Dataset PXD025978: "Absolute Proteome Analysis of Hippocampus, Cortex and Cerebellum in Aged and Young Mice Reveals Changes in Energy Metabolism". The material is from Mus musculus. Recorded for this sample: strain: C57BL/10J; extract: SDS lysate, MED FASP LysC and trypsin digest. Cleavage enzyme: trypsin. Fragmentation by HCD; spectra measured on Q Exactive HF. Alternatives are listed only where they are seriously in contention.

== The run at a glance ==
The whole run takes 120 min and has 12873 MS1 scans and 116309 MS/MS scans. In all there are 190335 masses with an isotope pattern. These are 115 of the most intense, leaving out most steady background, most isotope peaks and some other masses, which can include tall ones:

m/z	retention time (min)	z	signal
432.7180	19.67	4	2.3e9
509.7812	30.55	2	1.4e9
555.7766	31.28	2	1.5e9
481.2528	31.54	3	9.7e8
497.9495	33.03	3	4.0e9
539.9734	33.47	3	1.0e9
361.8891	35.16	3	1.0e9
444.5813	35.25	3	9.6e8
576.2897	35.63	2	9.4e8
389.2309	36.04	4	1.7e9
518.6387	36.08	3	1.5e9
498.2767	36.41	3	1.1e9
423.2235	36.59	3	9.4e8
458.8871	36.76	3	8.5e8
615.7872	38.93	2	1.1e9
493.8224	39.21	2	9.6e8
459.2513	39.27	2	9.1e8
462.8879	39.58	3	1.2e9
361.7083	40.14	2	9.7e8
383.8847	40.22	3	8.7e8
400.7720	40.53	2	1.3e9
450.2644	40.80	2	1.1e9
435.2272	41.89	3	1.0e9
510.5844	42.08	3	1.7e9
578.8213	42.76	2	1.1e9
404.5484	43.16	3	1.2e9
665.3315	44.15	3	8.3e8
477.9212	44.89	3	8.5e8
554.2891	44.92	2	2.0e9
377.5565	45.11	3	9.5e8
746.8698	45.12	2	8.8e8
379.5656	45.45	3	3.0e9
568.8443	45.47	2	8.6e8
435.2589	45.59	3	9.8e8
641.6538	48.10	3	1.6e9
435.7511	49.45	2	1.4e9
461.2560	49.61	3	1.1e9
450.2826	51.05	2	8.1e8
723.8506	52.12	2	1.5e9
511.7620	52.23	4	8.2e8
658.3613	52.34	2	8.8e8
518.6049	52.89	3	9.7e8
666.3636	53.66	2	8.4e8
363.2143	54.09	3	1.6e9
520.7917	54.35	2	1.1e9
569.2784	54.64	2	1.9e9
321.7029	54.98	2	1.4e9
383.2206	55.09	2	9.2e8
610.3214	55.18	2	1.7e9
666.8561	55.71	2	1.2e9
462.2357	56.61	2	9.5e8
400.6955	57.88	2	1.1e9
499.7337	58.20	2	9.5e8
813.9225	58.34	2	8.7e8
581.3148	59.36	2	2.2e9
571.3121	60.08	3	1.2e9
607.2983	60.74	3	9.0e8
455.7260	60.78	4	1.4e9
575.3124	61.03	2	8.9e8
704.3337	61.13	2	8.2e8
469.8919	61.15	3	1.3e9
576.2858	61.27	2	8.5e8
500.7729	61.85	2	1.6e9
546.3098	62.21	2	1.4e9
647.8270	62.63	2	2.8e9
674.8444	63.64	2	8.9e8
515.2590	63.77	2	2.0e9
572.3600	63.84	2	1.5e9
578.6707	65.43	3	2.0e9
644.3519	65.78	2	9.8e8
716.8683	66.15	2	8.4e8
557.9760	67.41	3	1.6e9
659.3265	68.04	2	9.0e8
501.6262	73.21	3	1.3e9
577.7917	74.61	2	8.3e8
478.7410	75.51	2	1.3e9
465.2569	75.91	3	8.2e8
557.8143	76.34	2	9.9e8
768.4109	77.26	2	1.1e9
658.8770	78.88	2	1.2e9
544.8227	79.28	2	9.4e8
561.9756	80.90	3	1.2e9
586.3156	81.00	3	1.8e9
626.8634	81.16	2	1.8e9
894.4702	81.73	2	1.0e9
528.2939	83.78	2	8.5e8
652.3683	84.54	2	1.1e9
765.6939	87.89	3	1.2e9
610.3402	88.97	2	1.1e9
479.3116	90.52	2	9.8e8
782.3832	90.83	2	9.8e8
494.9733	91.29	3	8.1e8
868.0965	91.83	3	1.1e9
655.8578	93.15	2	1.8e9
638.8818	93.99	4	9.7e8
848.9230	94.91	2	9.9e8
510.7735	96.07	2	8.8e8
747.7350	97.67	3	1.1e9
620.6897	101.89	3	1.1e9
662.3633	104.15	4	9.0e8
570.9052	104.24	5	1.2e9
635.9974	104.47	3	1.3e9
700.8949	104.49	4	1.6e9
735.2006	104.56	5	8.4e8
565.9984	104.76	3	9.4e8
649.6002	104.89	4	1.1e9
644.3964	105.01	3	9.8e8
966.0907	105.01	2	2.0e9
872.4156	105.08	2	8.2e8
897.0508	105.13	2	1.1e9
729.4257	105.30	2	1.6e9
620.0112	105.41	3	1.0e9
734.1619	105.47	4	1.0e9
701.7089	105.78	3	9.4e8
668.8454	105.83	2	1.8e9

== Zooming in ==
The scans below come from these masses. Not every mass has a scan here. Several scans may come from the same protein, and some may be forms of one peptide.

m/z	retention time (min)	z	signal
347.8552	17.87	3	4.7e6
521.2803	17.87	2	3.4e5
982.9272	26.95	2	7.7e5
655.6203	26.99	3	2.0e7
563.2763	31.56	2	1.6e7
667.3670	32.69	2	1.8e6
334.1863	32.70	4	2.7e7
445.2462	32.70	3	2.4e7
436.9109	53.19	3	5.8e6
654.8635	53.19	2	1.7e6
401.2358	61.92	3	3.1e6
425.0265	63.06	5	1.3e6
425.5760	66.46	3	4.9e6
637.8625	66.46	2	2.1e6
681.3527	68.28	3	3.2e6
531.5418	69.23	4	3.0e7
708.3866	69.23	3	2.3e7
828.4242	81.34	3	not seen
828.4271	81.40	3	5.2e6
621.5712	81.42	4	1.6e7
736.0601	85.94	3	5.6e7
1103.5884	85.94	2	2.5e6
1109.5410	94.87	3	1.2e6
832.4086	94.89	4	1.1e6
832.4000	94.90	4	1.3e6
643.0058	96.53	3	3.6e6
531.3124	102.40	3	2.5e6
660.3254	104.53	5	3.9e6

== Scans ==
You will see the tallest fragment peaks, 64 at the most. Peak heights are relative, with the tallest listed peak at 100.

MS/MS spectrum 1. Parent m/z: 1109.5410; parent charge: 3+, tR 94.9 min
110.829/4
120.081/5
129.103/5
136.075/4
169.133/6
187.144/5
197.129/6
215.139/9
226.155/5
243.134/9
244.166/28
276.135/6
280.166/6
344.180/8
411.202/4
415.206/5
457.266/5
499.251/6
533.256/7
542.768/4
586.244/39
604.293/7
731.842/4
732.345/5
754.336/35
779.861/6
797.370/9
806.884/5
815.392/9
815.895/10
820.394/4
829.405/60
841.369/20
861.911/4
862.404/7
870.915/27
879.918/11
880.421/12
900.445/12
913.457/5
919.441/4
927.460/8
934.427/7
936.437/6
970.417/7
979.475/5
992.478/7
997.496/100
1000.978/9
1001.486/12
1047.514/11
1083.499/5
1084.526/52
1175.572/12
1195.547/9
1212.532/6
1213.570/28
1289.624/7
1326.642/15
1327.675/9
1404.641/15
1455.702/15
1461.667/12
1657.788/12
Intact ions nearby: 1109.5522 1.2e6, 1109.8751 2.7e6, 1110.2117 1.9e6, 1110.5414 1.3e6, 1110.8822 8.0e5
Fragment ions:
- y2+, 244.166
- y5+, 533.256
- y6+, 604.293
- y8+, 732.345
- y9+, 829.405
- y9++, 415.206
- y10+, 900.445
- y11+, 997.496
- y11++, 499.251
- y12+, 1084.526
- y12++, 542.768
- y13+, 1213.570
- y14+, 1326.642
- y15+, 1455.702
- b3+, 276.135
- b7+, 797.370
- b8+, 934.427
- b9+, 1047.514
- b10+, 1175.572
- b11+, 1289.624
- b12+, 1404.641
- b13+, 1461.667
- b14++, 779.861
- b15+, 1657.788
- b16++, 879.918
- b18++, 1000.978
- y1-H2O+, 129.103
- y2-H2O+, 226.155
- y11-H2O+, 979.475
- y13-H2O+, 1195.547
- b15-H2O++, 820.394
- b16-H2O++, 870.915
- b17-H2O++, 927.460
- b18-NH3++, 992.478
- PV-CO internal, 169.133
- TI-CO internal, 187.144
- PV internal, 197.129
- TI internal, 215.139
- IE internal, 243.134
- TIE internal, 344.180
- TIEL internal, 457.266
- imm F, 120.081
- imm Y, 136.075
- b16++ M+1, 880.421
- b18++ M+1, 1001.486
Possible identities: {"FGAYMQVHIQNDGPVTIELESPAPGAASSDPK": 0.99}

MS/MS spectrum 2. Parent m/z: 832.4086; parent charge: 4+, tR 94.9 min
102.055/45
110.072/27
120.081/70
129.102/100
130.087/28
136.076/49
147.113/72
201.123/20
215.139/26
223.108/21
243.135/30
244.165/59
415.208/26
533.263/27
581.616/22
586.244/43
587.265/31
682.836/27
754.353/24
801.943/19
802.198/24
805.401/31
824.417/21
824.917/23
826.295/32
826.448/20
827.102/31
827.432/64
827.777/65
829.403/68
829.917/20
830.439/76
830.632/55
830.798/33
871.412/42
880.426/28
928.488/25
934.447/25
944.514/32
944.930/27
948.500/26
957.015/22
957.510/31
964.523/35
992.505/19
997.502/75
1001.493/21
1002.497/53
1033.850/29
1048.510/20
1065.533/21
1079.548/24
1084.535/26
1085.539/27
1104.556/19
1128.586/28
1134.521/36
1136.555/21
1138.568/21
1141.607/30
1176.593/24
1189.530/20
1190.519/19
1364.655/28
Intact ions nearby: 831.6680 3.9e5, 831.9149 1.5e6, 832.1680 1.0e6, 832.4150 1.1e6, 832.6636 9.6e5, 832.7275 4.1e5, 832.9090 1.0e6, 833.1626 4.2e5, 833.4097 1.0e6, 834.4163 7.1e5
Same neutral mass as scan 1, in a different charge state and at about the same time. The peaks in common include that scan's b8+, y2+, y5+, y9+, y9++, y11+ and y12+.
Fragment ions:
- y1+, 147.113
- y2+, 244.165
- y5+, 533.263
- y9+, 829.403
- y9++, 415.208
- y11+, 997.502
- y12+, 1084.535
- b8+, 934.447
- y1-H2O+, 129.102
- y1-NH3+, 130.087
- y6-NH3+, 587.265
- b16-NH3++, 871.412
- b19-H2O++, 1048.510
- imm E, 102.055
- imm H, 110.072
- imm F, 120.081
- imm Y, 136.076
- y12+ M+1, 1085.539
Possible identities: {"FGAYMQVHIQNDGPVTIELESPAPGAASSDPK": 0.60}

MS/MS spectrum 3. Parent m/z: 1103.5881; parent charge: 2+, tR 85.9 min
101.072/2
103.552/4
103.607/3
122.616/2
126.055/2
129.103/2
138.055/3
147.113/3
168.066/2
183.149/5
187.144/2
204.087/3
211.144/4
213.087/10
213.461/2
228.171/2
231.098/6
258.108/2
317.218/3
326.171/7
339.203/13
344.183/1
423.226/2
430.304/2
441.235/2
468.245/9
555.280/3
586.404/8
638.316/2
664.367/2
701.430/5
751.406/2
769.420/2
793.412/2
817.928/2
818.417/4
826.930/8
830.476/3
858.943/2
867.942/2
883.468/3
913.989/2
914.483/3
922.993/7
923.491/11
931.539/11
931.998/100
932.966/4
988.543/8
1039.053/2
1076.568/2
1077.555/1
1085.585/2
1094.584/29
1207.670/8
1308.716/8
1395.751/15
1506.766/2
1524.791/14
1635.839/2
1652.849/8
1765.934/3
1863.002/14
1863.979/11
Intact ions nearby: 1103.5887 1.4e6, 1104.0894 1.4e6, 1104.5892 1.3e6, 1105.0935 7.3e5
Fragment ions:
- y1+, 147.113
- y3+, 317.218
- y4+, 430.304
- y5+, 586.404
- y6+, 701.430
- y7+, 830.476
- y9+, 1094.584
- y10+, 1207.670
- y11+, 1308.716
- y12+, 1395.751
- y13+, 1524.791
- y14+, 1652.849
- y14++, 826.930
- y15+, 1765.934
- y15++, 883.468
- y16+, 1863.002
- y16++, 931.998
- y17++, 988.543
- b2+, 231.098
- b3+, 344.183
- b4+, 441.235
- y1-H2O+, 129.103
- y9-H2O+, 1076.568
- y9-NH3+, 1077.555
- y14-NH3+, 1635.839
- y14-H2O++, 817.928
- y14-NH3++, 818.417
- y16-H2O++, 922.993
- y16-NH3++, 923.491
- b2-H2O+, 213.087
- b3-H2O+, 326.171
- b4-H2O+, 423.226
- b6-H2O+, 664.367
- b7-H2O+, 793.412
- IP-CO internal, 183.149
- IP internal, 211.144
- QE internal, 258.108
- PLQ internal, 339.203
- PLQE internal, 468.245
- PLQES internal, 555.280
- imm Q, 101.072
Possible identities: {"ETIPLQESTLYTEDRLGLK": 0.99}

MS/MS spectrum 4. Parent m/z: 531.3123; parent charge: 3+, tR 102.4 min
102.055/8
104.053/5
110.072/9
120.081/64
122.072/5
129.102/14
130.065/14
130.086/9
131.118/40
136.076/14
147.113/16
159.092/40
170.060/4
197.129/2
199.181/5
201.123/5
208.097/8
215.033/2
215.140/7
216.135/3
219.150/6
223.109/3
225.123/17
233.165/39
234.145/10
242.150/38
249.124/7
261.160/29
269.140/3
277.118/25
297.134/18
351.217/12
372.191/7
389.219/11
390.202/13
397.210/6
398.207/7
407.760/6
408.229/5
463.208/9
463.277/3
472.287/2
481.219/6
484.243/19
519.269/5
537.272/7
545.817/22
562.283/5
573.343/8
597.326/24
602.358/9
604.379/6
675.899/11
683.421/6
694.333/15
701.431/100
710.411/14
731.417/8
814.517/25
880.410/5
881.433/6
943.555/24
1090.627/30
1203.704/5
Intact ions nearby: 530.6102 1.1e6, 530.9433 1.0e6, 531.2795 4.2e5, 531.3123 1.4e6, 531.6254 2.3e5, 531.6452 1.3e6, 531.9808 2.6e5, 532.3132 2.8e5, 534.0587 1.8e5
Fragment ions:
- y1+, 147.113
- y5+, 604.379
- y6+, 701.431
- y6++, 351.217
- y7+, 814.517
- y7++, 407.760
- y8+, 943.555
- y8++, 472.287
- y9+, 1090.627
- y9++, 545.817
- y10+, 1203.704
- y10++, 602.358
- y11++, 675.899
- b2+, 242.150
- b3+, 389.219
- y1-H2O+, 129.102
- y1-NH3+, 130.086
- y6-H2O+, 683.421
- y8-H2O++, 463.277
- b2-NH3+, 225.123
- b3-NH3+, 372.191
- LT-H2O internal, 197.129
- LT internal, 215.140
- FL-CO internal, 233.165
- FE-CO internal, 249.124
- FL internal, 261.160
- FE internal, 277.118
- LFE internal, 390.202
- FLF internal, 408.229
- FLFE internal, 537.272
- imm E, 102.055
- imm F, 120.081
Possible identities: {"LQFLFELPSRLTK": 0.99}

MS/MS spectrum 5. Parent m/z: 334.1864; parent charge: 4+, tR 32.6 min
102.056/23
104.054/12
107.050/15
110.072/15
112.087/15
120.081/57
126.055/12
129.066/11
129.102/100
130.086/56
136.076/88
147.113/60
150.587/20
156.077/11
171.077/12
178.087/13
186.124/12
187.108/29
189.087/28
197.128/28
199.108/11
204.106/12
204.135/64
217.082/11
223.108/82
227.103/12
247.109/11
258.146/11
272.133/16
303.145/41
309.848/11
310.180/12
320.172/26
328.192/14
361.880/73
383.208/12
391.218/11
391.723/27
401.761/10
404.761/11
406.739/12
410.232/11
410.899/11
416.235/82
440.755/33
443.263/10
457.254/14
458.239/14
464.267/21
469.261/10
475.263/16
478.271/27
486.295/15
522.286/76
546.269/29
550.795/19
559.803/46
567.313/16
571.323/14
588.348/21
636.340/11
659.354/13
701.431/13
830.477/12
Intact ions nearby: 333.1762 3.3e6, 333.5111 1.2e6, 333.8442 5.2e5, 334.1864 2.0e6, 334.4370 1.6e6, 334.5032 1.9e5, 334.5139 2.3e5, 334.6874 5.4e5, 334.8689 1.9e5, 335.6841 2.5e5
Fragment ions:
- y1+, 147.113
- y2+, 204.135
- y4+, 475.263
- y5+, 588.348
- y6+, 701.431
- y7+, 830.477
- y8++, 464.267
- y8+++, 309.848
- y9+++, 361.880
- y10+++, 416.235
- b3++, 204.106
- y1-H2O+, 129.102
- y1-NH3+, 130.086
- y2-H2O+, 186.124
- y2-NH3+, 187.108
- y4-H2O+, 457.254
- y4-NH3+, 458.239
- y5-NH3+, 571.323
- y7-H2O++, 406.739
- a2+, 223.108
- PE-CO internal, 199.108
- PE internal, 227.103
- YR internal, 320.172
- YRPE internal, 546.269
- imm E, 102.056
- imm R-NH3, 112.087
- imm Y, 136.076
- y8+++ M+1, 310.180
Possible identities: {"SYRPELIRDGK": 0.99}

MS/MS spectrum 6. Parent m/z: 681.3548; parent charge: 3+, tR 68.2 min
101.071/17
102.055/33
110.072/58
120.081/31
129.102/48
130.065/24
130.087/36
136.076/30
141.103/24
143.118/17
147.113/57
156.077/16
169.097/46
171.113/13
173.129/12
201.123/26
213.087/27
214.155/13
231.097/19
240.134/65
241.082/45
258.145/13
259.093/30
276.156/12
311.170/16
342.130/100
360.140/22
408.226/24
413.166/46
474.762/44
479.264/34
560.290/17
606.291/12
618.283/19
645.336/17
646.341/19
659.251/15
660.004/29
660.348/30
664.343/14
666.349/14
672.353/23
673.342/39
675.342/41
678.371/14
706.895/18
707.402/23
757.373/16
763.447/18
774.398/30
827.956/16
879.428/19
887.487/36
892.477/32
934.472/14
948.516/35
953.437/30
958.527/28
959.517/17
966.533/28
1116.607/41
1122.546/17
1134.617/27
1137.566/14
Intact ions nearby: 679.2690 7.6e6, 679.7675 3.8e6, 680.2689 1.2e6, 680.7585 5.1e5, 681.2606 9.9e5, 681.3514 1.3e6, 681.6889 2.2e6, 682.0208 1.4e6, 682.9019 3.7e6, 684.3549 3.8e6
Fragment ions:
- y1+, 147.113
- y2+, 276.156
- y5+, 646.341
- y6+, 774.398
- y7+, 887.487
- y8+, 958.527
- y12++, 706.895
- y13++, 763.447
- y14++, 827.956
- y15++, 892.477
- b2+, 259.093
- y1-H2O+, 129.102
- y1-NH3+, 130.087
- y2-H2O+, 258.145
- y6-NH3+, 757.373
- b2-H2O+, 241.082
- b8-H2O+, 953.437
- b10-H2O+, 1137.566
- a1+, 102.055
- a2+, 231.097
- a3+, 360.140
- precursor-H2O+++, 675.342
- imm Q, 101.071
- y12++ M+1, 707.402
Possible identities: {"EEEELARNIAIQQELEK": 0.99}

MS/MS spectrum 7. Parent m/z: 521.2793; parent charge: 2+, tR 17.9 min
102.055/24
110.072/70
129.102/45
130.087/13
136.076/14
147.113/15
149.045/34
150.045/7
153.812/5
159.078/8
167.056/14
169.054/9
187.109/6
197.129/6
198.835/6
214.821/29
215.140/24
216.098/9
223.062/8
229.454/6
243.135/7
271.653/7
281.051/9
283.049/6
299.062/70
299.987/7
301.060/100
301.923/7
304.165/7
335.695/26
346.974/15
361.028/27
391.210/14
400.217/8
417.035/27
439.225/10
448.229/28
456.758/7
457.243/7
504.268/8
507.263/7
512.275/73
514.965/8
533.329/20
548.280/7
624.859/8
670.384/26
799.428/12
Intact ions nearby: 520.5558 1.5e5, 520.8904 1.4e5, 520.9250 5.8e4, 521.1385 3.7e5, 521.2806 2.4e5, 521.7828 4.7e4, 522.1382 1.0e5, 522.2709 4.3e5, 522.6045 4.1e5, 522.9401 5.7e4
Fragment ions:
- y1+, 147.113
- y4+, 533.329
- y5+, 670.384
- y5++, 335.695
- y6+, 799.428
- y6++, 400.217
- y7++, 456.758
- b2+, 243.135
- b7++, 448.229
- y1-H2O+, 129.102
- y1-NH3+, 130.087
- y6-H2O++, 391.210
- b7-H2O++, 439.225
- a1+, 102.055
- a2+, 215.140
- precursor-H2O++, 512.275
- imm H, 110.072
Possible identities: {"ELEHMVRK": 0.98}

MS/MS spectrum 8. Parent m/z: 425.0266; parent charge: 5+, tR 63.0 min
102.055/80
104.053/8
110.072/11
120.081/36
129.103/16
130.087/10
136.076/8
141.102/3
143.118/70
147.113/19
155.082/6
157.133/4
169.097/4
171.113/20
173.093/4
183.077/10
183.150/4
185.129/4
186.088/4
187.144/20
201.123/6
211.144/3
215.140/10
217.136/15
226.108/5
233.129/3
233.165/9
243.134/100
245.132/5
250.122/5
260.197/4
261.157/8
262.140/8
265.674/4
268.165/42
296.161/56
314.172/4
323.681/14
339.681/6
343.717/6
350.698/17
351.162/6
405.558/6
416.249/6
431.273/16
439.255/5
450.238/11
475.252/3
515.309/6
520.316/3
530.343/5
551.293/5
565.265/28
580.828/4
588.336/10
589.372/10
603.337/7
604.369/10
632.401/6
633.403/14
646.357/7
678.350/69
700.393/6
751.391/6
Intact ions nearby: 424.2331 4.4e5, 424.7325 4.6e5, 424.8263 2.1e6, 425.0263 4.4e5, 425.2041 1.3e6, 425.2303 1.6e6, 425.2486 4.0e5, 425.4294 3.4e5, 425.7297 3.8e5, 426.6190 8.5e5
Fragment ions:
- y1+, 147.113
- y4+, 431.273
- y5+, 530.343
- y5++, 265.674
- y8++, 439.255
- y10++, 551.293
- y11+++, 405.558
- y1-H2O+, 129.103
- y1-NH3+, 130.087
- imm E, 102.055
- imm H, 110.072
- imm F, 120.081
Possible identities: {"NVHINDNVLHSAFEVGARK at M+1": 0.60}

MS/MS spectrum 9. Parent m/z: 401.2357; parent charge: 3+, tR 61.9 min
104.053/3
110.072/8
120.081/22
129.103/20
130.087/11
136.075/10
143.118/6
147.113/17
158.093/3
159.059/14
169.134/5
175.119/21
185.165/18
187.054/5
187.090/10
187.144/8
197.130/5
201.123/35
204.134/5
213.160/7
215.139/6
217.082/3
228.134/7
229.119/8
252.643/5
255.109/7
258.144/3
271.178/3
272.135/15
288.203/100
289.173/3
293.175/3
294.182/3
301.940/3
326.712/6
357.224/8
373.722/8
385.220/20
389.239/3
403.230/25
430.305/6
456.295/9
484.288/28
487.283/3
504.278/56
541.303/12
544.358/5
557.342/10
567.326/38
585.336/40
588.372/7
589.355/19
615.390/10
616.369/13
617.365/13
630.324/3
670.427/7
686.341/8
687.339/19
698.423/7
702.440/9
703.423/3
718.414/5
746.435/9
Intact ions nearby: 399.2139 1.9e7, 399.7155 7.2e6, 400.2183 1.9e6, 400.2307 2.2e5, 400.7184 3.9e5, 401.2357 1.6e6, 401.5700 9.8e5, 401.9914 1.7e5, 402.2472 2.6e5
Fragment ions:
- y1+, 175.119
- y2+, 288.203
- y3+, 403.230
- y4+, 504.278
- y4++, 252.643
- y5+, 617.365
- y6+, 718.414
- b2+, 272.135
- b3+, 385.220
- b4+, 484.288
- b5+, 585.336
- b5++, 293.175
- b6+, 698.423
- y1-NH3+, 158.093
- y2-NH3+, 271.178
- b2-NH3+, 255.109
- b5-H2O+, 567.326
- a3+, 357.224
- a4+, 456.295
- a5+, 557.342
- a6+, 670.427
- IV-CO internal, 185.165
- TI-CO internal, 187.144
- TI-H2O internal, 197.130
- VT internal, 201.123
- IV internal, 213.160
- TI internal, 215.139
- TD internal, 217.082
- DL internal, 229.119
Possible identities: {"DRIVTITDLR": 0.99}

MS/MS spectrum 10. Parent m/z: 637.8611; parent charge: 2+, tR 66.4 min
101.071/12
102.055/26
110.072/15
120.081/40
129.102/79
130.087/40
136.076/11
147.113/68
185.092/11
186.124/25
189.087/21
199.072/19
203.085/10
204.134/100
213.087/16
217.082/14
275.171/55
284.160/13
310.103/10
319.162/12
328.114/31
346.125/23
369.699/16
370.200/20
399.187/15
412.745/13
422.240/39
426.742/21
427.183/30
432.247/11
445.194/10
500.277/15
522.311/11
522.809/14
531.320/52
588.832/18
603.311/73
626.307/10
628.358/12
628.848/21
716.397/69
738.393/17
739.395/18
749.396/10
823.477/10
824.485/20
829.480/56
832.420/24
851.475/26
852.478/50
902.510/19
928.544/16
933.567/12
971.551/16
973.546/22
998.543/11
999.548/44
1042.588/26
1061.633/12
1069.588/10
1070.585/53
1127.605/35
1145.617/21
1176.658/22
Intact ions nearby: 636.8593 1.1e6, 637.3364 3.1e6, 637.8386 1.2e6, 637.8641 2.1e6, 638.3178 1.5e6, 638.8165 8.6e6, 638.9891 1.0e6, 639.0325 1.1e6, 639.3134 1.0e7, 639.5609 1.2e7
Fragment ions:
- y1+, 147.113
- y8+, 902.510
- y9+, 973.546
- b2+, 189.087
- y1-H2O+, 129.102
- y1-NH3+, 130.087
- b3-H2O+, 284.160
- precursor-H2O++, 628.848
- imm H, 110.072
- imm F, 120.081
Possible identities: {"TSLASVHLFTAK": 0.90}
Probable co-eluting peptide: ESEVLIGNLGDK/2 at m/z 637.34, with b2+ 217.082, y3+ 319.162, b3+ 346.125, y4+ 432.247, b4+ 445.194, y6+ 603.311, y7+ 716.397, y8+ 829.480, y9+ 928.544

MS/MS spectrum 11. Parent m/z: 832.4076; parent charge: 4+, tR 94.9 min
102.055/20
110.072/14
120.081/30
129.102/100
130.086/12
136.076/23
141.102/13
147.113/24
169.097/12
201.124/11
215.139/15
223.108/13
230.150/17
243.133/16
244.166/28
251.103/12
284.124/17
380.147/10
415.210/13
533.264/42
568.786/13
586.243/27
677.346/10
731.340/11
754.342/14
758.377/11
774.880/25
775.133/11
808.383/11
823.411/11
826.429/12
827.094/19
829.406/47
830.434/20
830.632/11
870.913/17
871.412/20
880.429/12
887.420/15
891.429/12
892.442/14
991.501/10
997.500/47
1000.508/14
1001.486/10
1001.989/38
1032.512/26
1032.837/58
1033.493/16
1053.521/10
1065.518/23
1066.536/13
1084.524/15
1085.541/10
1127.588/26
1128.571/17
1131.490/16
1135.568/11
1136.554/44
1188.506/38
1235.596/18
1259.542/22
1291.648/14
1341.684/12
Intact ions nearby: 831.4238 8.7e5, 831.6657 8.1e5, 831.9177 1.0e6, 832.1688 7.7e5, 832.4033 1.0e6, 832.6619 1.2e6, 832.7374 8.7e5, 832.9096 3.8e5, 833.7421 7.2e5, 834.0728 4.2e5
The same neutral mass as scan 1, at another charge and at about the same time. Recurring here: that scan's y2+, y5+, y9+, y9++, y11+ and y12+.
Fragment ions:
- y1+, 147.113
- y2+, 244.166
- y5+, 533.264
- y9+, 829.406
- y9++, 415.210
- y11+, 997.500
- y12+, 1084.524
- b13++, 731.340
- y1-H2O+, 129.102
- y1-NH3+, 130.086
- y12-H2O+, 1066.536
- b16-H2O++, 870.913
- b16-NH3++, 871.412
- imm E, 102.055
- imm H, 110.072
- imm F, 120.081
- imm Y, 136.076
Possible identities: {"FGAYMQVHIQNDGPVTIELESPAPGAASSDPK": 0.60}

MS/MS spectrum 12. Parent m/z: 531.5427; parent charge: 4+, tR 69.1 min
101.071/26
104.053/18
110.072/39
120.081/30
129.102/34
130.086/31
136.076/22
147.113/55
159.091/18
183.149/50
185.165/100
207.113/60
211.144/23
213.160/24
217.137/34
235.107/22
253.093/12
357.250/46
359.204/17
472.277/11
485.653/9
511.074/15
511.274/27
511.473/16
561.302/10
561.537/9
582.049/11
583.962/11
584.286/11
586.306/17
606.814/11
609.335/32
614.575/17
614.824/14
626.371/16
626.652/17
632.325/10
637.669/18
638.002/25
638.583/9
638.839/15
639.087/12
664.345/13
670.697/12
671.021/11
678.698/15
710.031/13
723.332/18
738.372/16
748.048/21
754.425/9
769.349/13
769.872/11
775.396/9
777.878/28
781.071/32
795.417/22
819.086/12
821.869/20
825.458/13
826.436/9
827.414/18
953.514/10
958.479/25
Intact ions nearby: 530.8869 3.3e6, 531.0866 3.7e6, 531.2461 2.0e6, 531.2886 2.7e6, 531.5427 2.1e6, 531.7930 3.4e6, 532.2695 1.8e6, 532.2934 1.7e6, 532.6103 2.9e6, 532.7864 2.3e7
Fragment ions:
- y1+, 147.113
- y3+, 357.250
- y4+, 472.277
- y5+, 609.335
- y6+, 795.417
- y7+, 958.479
- y15+++, 637.669
- y16+++, 670.697
- b2+, 213.160
- b13++, 826.436
- y1-H2O+, 129.102
- y1-NH3+, 130.086
- a2+, 185.165
- imm Q, 101.071
- imm H, 110.072
- imm Y, 136.076
- imm W, 159.091
- y15+++ M+1, 638.002
Possible identities: {"LVQERLVQAQYWHDPIK": 0.99}

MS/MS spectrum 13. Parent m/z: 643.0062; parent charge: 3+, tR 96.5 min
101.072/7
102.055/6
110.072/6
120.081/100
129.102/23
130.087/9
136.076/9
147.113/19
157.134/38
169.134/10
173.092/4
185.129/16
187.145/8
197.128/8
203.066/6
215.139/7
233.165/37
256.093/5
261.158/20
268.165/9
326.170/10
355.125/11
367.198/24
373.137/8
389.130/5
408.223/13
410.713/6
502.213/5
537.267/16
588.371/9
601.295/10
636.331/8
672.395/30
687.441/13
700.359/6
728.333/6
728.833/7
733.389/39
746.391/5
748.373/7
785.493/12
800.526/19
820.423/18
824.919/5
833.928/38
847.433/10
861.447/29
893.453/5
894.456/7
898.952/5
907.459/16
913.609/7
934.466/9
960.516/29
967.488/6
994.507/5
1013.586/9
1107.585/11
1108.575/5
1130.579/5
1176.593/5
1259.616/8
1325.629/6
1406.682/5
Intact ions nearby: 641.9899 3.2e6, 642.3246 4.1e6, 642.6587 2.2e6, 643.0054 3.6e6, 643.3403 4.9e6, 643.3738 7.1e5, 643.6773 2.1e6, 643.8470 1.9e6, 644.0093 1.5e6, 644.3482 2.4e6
Fragment ions:
- y1+, 147.113
- y3+, 408.223
- y4+, 537.267
- y5+, 636.331
- y6+, 733.389
- y6++, 367.198
- y7+, 820.423
- y7++, 410.713
- y8+, 967.488
- y15++, 907.459
- b2+, 261.158
- b7+, 861.447
- b8+, 960.516
- b9+, 1107.585
- b14++, 833.928
- y1-H2O+, 129.102
- y1-NH3+, 130.087
- y15-NH3++, 898.952
- b14-H2O++, 824.919
- a2+, 233.165
- PV-CO internal, 169.134
- PV internal, 197.128
- PVE internal, 326.170
- imm E, 102.055
- imm F, 120.081
Possible identities: {"LFSERIDVFSPVEFNK": 0.99}
Probable co-eluting peptide: EDQILVSLAGLK/2 at m/z 643.37, with b3+ 373.137, y6+ 588.371, y7+ 687.441, y8+ 800.526, y9+ 913.609

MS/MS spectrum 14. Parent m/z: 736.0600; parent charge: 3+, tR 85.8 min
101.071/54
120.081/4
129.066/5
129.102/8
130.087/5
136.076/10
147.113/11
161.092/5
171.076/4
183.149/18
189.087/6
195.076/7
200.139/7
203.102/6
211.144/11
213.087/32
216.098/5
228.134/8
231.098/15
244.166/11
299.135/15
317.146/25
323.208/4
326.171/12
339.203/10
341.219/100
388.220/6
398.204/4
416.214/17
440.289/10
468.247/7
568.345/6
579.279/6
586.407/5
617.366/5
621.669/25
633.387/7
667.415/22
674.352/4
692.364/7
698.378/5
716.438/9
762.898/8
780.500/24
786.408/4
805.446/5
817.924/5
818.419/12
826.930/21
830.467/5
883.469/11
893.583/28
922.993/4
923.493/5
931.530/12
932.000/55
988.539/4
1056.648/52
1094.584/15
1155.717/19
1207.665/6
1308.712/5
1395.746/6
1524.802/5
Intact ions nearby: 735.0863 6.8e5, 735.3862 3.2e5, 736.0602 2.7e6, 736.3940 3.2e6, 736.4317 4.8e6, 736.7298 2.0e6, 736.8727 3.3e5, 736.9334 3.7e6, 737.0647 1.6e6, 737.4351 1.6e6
The same neutral mass as scan 3, at another charge and at about the same time. The peaks in common include that scan's y10+, y11+, y12+, y13+, y14++, y15++, y16++ and y17++.
Fragment ions:
- y1+, 147.113
- y5+, 586.407
- y7+, 830.467
- y8+, 931.530
- y9+, 1094.584
- y10+, 1207.665
- y11+, 1308.712
- y12+, 1395.746
- y12++, 698.378
- y13+, 1524.802
- y13++, 762.898
- y14++, 826.930
- y15++, 883.469
- y16++, 932.000
- y16+++, 621.669
- y17++, 988.539
- b2+, 231.098
- y1-H2O+, 129.102
- y1-NH3+, 130.087
- y14-H2O++, 817.924
- y14-NH3++, 818.419
- y16-H2O++, 922.993
- y16-NH3++, 923.493
- b2-H2O+, 213.087
- b3-H2O+, 326.171
- a2+, 203.102
- PLQ internal, 339.203
- PLQE internal, 468.247
- imm Q, 101.071
- imm Y, 136.076
Possible identities: {"ETIPLQESTLYTEDRLGLK": 0.99}
Probable co-eluting peptide: TSQVYLIVQVPPK/2 at m/z 736.43, with b2+ 189.087, y2+ 244.166, b3+ 317.146, y3+ 341.219, b4+ 416.214, y4+ 440.289, y5+ 568.345, b5+ 579.279, y6+ 667.415, b6+ 692.364, y7+ 780.500, b7+ 805.446, y8+ 893.583, y9+ 1056.648, y10+ 1155.717

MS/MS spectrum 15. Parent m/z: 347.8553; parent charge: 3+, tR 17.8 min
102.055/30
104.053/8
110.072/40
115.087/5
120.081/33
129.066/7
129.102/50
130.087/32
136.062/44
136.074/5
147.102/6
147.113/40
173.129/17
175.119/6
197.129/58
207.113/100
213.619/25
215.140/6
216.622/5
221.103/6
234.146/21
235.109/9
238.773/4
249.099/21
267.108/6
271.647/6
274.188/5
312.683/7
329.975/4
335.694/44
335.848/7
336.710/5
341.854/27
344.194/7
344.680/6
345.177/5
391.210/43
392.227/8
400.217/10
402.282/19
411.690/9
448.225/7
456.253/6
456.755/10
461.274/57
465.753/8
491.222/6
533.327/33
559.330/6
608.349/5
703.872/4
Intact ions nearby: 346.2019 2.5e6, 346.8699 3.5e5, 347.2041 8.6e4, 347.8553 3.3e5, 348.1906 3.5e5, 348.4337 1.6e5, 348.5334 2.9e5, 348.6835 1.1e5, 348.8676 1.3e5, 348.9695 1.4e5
Same neutral mass as scan 7, at another charge and at about the same time. The peaks in common include scan 7's b7++, y1+, y4+, y5++, y6++ and y7++.
Fragment ions:
- y1+, 147.113
- y3+, 402.282
- y4+, 533.327
- y5++, 335.694
- y6++, 400.217
- y7++, 456.755
- b7++, 448.225
- y1-H2O+, 129.102
- y1-NH3+, 130.087
- y6-H2O++, 391.210
- b4-H2O+, 491.222
- a1+, 102.055
- a2+, 215.140
- precursor-H2O+++, 341.854
- imm M, 104.053
- imm H, 110.072
Possible identities: {"ELEHMVRK": 0.99}

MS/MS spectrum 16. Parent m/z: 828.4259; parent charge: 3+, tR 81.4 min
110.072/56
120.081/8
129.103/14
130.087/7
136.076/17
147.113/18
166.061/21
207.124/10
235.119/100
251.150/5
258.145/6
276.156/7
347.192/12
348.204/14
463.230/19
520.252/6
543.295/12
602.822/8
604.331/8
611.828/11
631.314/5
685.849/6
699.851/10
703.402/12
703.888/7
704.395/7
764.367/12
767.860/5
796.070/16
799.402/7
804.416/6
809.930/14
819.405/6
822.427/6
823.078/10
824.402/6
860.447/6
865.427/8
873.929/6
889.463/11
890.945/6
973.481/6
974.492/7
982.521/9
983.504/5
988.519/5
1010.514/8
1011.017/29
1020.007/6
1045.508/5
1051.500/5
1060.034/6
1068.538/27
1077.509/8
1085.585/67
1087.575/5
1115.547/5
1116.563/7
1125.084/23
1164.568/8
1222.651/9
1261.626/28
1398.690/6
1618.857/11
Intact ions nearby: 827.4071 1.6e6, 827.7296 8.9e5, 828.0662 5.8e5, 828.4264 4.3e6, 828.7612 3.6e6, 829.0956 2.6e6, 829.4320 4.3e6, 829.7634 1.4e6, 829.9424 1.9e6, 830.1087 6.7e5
Fragment ions:
- y1+, 147.113
- y2+, 276.156
- y3+, 347.192
- y6+, 604.331
- y7+, 703.402
- y9+, 889.463
- y10+, 988.519
- y11+, 1085.585
- y11++, 543.295
- y12+, 1222.651
- y12++, 611.828
- y14++, 703.888
- y16+, 1618.857
- y16++, 809.930
- y17++, 860.447
- y19++, 982.521
- y20++, 1011.017
- b2+, 235.119
- b3+, 348.204
- b21++, 1068.538
- y1-H2O+, 129.103
- y1-NH3+, 130.087
- y2-H2O+, 258.145
- y12-H2O++, 602.822
- b16-NH3++, 824.402
- b20-NH3++, 1010.514
- b21-NH3++, 1060.034
- a2+, 207.124
- precursor-NH3+++, 822.427
- HI internal, 251.150
- imm H, 110.072
- imm F, 120.081
- y14++ M+1, 704.395
Possible identities: {"PHINGPFTPDLAHPVADVGTVAEK at M+1": 0.90}

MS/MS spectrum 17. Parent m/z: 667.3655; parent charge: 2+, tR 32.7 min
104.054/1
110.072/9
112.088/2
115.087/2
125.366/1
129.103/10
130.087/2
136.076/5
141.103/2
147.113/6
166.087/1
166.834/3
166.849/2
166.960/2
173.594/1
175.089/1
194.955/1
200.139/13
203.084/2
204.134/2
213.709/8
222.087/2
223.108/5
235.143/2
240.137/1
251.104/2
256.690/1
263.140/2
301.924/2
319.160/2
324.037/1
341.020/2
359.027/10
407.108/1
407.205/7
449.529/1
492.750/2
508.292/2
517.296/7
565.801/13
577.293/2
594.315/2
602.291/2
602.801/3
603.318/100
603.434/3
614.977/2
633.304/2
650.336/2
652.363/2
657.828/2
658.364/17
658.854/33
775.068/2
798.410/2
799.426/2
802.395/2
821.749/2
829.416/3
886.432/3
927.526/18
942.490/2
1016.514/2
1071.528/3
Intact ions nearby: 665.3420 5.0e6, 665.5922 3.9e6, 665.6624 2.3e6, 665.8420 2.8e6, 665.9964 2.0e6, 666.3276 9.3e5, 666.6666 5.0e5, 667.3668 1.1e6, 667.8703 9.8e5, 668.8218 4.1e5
Fragment ions:
- y1+, 147.113
- y2+, 204.134
- y3+, 319.160
- y8+, 927.526
- b2+, 251.104
- b3+, 407.205
- b5+, 633.304
- b8++, 508.292
- b9++, 565.801
- b10++, 594.315
- y1-H2O+, 129.103
- y1-NH3+, 130.087
- a2+, 223.108
- precursor-H2O++, 658.364
- precursor-NH3++, 658.854
- imm R-NH3, 112.088
- imm Y, 136.076
Possible identities: {"SYRPELIRDGK": 0.98}

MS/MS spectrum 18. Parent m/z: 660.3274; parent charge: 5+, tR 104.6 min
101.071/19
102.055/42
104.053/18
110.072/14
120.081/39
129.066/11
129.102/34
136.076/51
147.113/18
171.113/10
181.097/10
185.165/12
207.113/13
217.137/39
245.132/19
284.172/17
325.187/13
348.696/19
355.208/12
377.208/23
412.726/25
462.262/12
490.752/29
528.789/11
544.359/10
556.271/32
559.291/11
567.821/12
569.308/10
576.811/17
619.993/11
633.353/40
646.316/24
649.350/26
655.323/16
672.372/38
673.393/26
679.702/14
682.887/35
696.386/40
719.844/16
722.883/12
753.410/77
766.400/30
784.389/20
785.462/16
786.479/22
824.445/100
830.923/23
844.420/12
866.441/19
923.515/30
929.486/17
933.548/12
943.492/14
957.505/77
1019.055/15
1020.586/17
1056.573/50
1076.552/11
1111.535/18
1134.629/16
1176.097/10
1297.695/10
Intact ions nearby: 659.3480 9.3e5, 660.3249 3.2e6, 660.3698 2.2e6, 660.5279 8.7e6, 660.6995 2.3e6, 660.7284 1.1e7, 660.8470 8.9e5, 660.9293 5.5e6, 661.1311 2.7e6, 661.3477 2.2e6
Fragment ions:
- y1+, 147.113
- y4+, 544.359
- y5+, 673.393
- y6+, 786.479
- y7+, 933.548
- y8+, 1020.586
- y9+, 1134.629
- y9++, 567.821
- y10+, 1297.695
- y10++, 649.350
- y11++, 722.883
- y12++, 766.400
- y13++, 830.923
- y14++, 866.441
- b9++, 490.752
- b10+, 1111.535
- b10++, 556.271
- b12++, 655.323
- b13++, 719.844
- y1-H2O+, 129.102
- b12-H2O++, 646.316
- imm Q, 101.071
- imm E, 102.055
- imm M, 104.053
- imm H, 110.072
- imm F, 120.081
- imm Y, 136.076
Possible identities: {"GNKPDFHLAMPTEQAESFYNSFLEQLRK": 0.99}
Probable co-eluting peptide: IPNIYAIGDVVAGPMLAHK/3 at m/z 660.37, with y2+ 284.172, b3+ 325.187, y3+ 355.208, b6+ 672.372, y6+ 696.386, y7+ 753.410, b7+ 785.462, y8+ 824.445, y9+ 923.515, b9+ 957.505, b10+ 1056.573

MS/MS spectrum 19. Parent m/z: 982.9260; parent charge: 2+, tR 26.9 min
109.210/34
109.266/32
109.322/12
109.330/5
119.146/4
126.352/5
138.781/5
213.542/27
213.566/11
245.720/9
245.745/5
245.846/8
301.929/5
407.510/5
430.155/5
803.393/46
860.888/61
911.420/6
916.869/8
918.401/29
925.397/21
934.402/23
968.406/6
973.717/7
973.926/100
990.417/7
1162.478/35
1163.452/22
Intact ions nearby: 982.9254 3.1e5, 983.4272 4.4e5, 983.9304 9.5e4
Fragment ions:
- y7+, 803.393
- y8+, 918.401
- b10+, 990.417
- b12+, 1162.478
- b17++, 860.888
- b18++, 925.397
- b18-NH3++, 916.869
- precursor-H2O++, 973.926
Possible identities: {"EDRSASSGAEGDVSSEREP": 0.90}

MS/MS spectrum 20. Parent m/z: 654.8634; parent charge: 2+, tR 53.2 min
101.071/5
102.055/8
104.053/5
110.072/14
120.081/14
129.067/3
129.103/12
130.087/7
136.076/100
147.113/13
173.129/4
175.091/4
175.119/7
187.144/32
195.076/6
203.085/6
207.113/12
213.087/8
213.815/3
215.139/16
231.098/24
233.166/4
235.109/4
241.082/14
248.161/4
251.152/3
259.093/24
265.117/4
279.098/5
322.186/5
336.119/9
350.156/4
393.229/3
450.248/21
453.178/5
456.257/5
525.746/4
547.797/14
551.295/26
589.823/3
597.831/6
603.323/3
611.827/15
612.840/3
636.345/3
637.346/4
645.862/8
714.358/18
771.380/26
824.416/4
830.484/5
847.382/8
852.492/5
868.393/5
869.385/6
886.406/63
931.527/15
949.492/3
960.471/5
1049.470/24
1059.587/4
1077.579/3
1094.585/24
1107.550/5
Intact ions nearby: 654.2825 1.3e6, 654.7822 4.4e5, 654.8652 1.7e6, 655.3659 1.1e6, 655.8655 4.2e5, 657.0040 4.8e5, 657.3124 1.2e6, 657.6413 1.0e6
Against scan 14, the neutral mass is about 897.45 Da lighter. Recurring here: scan 14's y1+, y8+ and y9+.
Fragment ions:
- y1+, 147.113
- y8+, 931.527
- y9+, 1094.585
- y9++, 547.797
- b2+, 215.139
- y1-H2O+, 129.103
- y1-NH3+, 130.087
- a2+, 187.144
- precursor-H2O++, 645.862
- imm E, 102.055
- imm Y, 136.076
Possible identities: {"TLYTEDRLGLK": 0.70}

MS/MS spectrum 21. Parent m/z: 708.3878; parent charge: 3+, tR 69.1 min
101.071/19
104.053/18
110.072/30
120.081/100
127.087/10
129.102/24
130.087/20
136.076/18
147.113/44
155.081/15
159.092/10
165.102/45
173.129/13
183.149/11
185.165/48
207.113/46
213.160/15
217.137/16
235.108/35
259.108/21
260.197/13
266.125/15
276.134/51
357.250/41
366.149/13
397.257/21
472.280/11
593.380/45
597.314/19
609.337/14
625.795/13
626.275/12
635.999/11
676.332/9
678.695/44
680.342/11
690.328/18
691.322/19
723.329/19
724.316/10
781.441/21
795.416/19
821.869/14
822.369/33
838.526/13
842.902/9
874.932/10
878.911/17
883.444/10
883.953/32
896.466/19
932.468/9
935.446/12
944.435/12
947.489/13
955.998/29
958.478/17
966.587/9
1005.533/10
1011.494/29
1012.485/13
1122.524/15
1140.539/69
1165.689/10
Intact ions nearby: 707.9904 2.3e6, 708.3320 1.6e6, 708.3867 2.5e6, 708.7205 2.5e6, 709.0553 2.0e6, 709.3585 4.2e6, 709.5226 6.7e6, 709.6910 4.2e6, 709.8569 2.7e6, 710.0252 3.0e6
The same neutral mass as scan 12, at another charge and at about the same time. The peaks in common include that scan's b2+, y1+, y3+, y4+, y5+, y6+ and y7+.
Fragment ions:
- y1+, 147.113
- y2+, 260.197
- y3+, 357.250
- y4+, 472.280
- y5+, 609.337
- y6+, 795.416
- y7+, 958.478
- y15++, 955.998
- y16++, 1005.533
- b2+, 213.160
- b14++, 883.953
- y1-H2O+, 129.102
- y1-NH3+, 130.087
- y9-NH3+, 1140.539
- y15-NH3++, 947.489
- a2+, 185.165
- imm Q, 101.071
- imm H, 110.072
- imm Y, 136.076
- imm W, 159.092
Possible identities: {"LVQERLVQAQYWHDPIK": 0.99}

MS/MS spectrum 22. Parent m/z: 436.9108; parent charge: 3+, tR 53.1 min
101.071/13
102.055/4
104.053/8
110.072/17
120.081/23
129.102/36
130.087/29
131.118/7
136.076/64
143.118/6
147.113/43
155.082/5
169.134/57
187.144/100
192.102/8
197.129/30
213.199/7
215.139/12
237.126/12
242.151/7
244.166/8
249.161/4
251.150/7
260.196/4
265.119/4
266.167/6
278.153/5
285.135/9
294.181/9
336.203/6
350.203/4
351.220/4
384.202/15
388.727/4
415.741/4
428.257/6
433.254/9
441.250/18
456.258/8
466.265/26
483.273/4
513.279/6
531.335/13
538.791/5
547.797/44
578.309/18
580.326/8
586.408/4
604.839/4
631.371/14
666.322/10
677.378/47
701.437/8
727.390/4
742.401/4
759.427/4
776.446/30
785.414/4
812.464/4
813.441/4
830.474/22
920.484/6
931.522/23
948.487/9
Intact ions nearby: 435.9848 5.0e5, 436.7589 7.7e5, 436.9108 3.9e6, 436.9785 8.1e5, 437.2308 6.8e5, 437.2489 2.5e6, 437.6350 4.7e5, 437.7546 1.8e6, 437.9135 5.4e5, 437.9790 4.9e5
Relative to scan 14, the neutral mass is about 897.45 Da lighter. The peaks in common include that scan's y1+, y5+, y7+ and y8+.
Fragment ions:
- y1+, 147.113
- y2+, 260.196
- y5+, 586.408
- y6+, 701.437
- y6++, 351.220
- y7+, 830.474
- y7++, 415.741
- y8+, 931.522
- y8++, 466.265
- y9++, 547.797
- b2+, 215.139
- y1-H2O+, 129.102
- y1-NH3+, 130.087
- y7-H2O+, 812.464
- y7-NH3+, 813.441
- y9-H2O++, 538.791
- b2-H2O+, 197.129
- a2+, 187.144
- YT-CO internal, 237.126
- YT internal, 265.119
- imm E, 102.055
- imm Y, 136.076
Possible identities: {"TLYTEDRLGLK": 0.99}

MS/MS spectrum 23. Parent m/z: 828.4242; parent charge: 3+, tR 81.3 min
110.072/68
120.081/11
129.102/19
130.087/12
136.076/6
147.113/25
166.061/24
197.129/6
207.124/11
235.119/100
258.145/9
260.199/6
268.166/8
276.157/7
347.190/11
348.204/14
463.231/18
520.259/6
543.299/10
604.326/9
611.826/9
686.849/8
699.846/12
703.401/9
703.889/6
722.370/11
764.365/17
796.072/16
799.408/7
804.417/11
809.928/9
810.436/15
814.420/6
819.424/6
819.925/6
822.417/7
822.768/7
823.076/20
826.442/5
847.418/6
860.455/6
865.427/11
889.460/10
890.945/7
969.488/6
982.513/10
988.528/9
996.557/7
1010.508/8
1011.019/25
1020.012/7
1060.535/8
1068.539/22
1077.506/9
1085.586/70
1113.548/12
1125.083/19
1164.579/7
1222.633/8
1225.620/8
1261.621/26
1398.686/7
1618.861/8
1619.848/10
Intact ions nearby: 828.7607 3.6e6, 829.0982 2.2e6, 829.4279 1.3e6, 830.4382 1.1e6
Fragment ions:
- y1+, 147.113
- y2+, 276.157
- y3+, 347.190
- y6+, 604.326
- y7+, 703.401
- y9+, 889.460
- y10+, 988.528
- y11+, 1085.586
- y11++, 543.299
- y12+, 1222.633
- y12++, 611.826
- y14++, 703.889
- y16+, 1618.861
- y16++, 809.928
- y17++, 860.455
- y19++, 982.513
- y20++, 1011.019
- b2+, 235.119
- b3+, 348.204
- b21++, 1068.539
- y1-H2O+, 129.102
- y1-NH3+, 130.087
- y2-H2O+, 258.145
- b8-NH3+, 847.418
- b20-NH3++, 1010.508
- a2+, 207.124
- precursor-NH3+++, 822.417
- PV internal, 197.129
- PVA internal, 268.166
- imm H, 110.072
- imm F, 120.081
- y16++ M+1, 810.436
Possible identities: {"PHINGPFTPDLAHPVADVGTVAEK at M+1": 0.90}

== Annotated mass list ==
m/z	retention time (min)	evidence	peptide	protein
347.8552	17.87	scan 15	ELEHMVRK	Dtd1
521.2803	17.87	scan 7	ELEHMVRK	Dtd1
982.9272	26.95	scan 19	EDRSASSGAEGDVSSEREP	Dtd1
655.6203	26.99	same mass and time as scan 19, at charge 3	EDRSASSGAEGDVSSEREP	Dtd1
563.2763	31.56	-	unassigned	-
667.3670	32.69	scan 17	SYRPELIRDGK	Dtd1
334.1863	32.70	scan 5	SYRPELIRDGK	Dtd1
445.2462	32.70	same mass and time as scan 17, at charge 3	SYRPELIRDGK	Dtd1
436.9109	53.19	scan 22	TLYTEDRLGLK	Ppt1
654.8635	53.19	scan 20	TLYTEDRLGLK (uncertain)	Ppt1, if the peptide is right
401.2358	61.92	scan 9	DRIVTITDLR	Stambp
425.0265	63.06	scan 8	NVHINDNVLHSAFEVGARK at M+1 (uncertain)	Gfus, if the peptide is right
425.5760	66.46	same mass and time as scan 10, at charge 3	TSLASVHLFTAK	Vps51
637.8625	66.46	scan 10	TSLASVHLFTAK	Vps51
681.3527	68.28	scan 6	EEEELARNIAIQQELEK	Stambp
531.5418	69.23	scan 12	LVQERLVQAQYWHDPIK	Ppt1
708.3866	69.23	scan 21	LVQERLVQAQYWHDPIK	Ppt1
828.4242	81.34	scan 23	PHINGPFTPDLAHPVADVGTVAEK at M+1	-
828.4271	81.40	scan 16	PHINGPFTPDLAHPVADVGTVAEK at M+1	-
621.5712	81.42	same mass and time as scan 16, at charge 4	PHINGPFTPDLAHPVADVGTVAEK at M+1	-
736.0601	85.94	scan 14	ETIPLQESTLYTEDRLGLK	Ppt1
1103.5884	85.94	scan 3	ETIPLQESTLYTEDRLGLK	Ppt1
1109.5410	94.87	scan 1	FGAYMQVHIQNDGPVTIELESPAPGAASSDPK	Dtd1
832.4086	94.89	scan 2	FGAYMQVHIQNDGPVTIELESPAPGAASSDPK (uncertain)	Dtd1, if the peptide is right
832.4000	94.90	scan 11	FGAYMQVHIQNDGPVTIELESPAPGAASSDPK (uncertain)	Dtd1, if the peptide is right
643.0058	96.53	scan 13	LFSERIDVFSPVEFNK	Vps51
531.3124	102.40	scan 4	LQFLFELPSRLTK	Vps51
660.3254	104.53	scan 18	GNKPDFHLAMPTEQAESFYNSFLEQLRK	Dtd1

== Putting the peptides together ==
- Scans 1, 5, 7, 15, 17, 18 and 19: 5 peptides of D-aminoacyl-tRNA deacylase 1 (Dtd1, Q9DD18). These scans cover residues 41-48, 88-158 and 191-209 of its 209 residues. Scans 2 and 11 may belong here too.
- Scans 3, 12, 14, 21 and 22: 3 peptides of Palmitoyl-protein thioesterase 1 (Ppt1, O88531). These scans cover residues 175-191 and 254-272 of its 306 residues. Scan 20 may belong here too.
- Scans 4, 10 and 13: 3 peptides of Vacuolar protein sorting-associated protein 51 homolog (Vps51, Q3UVL4). These scans cover residues 177-189, 459-470 and 681-696 of its 782 residues.
- Scans 6 and 9: 2 peptides of STAM-binding protein (Stambp, Q9CQ26). These scans cover residues 128-144 and 415-424 of its 424 residues.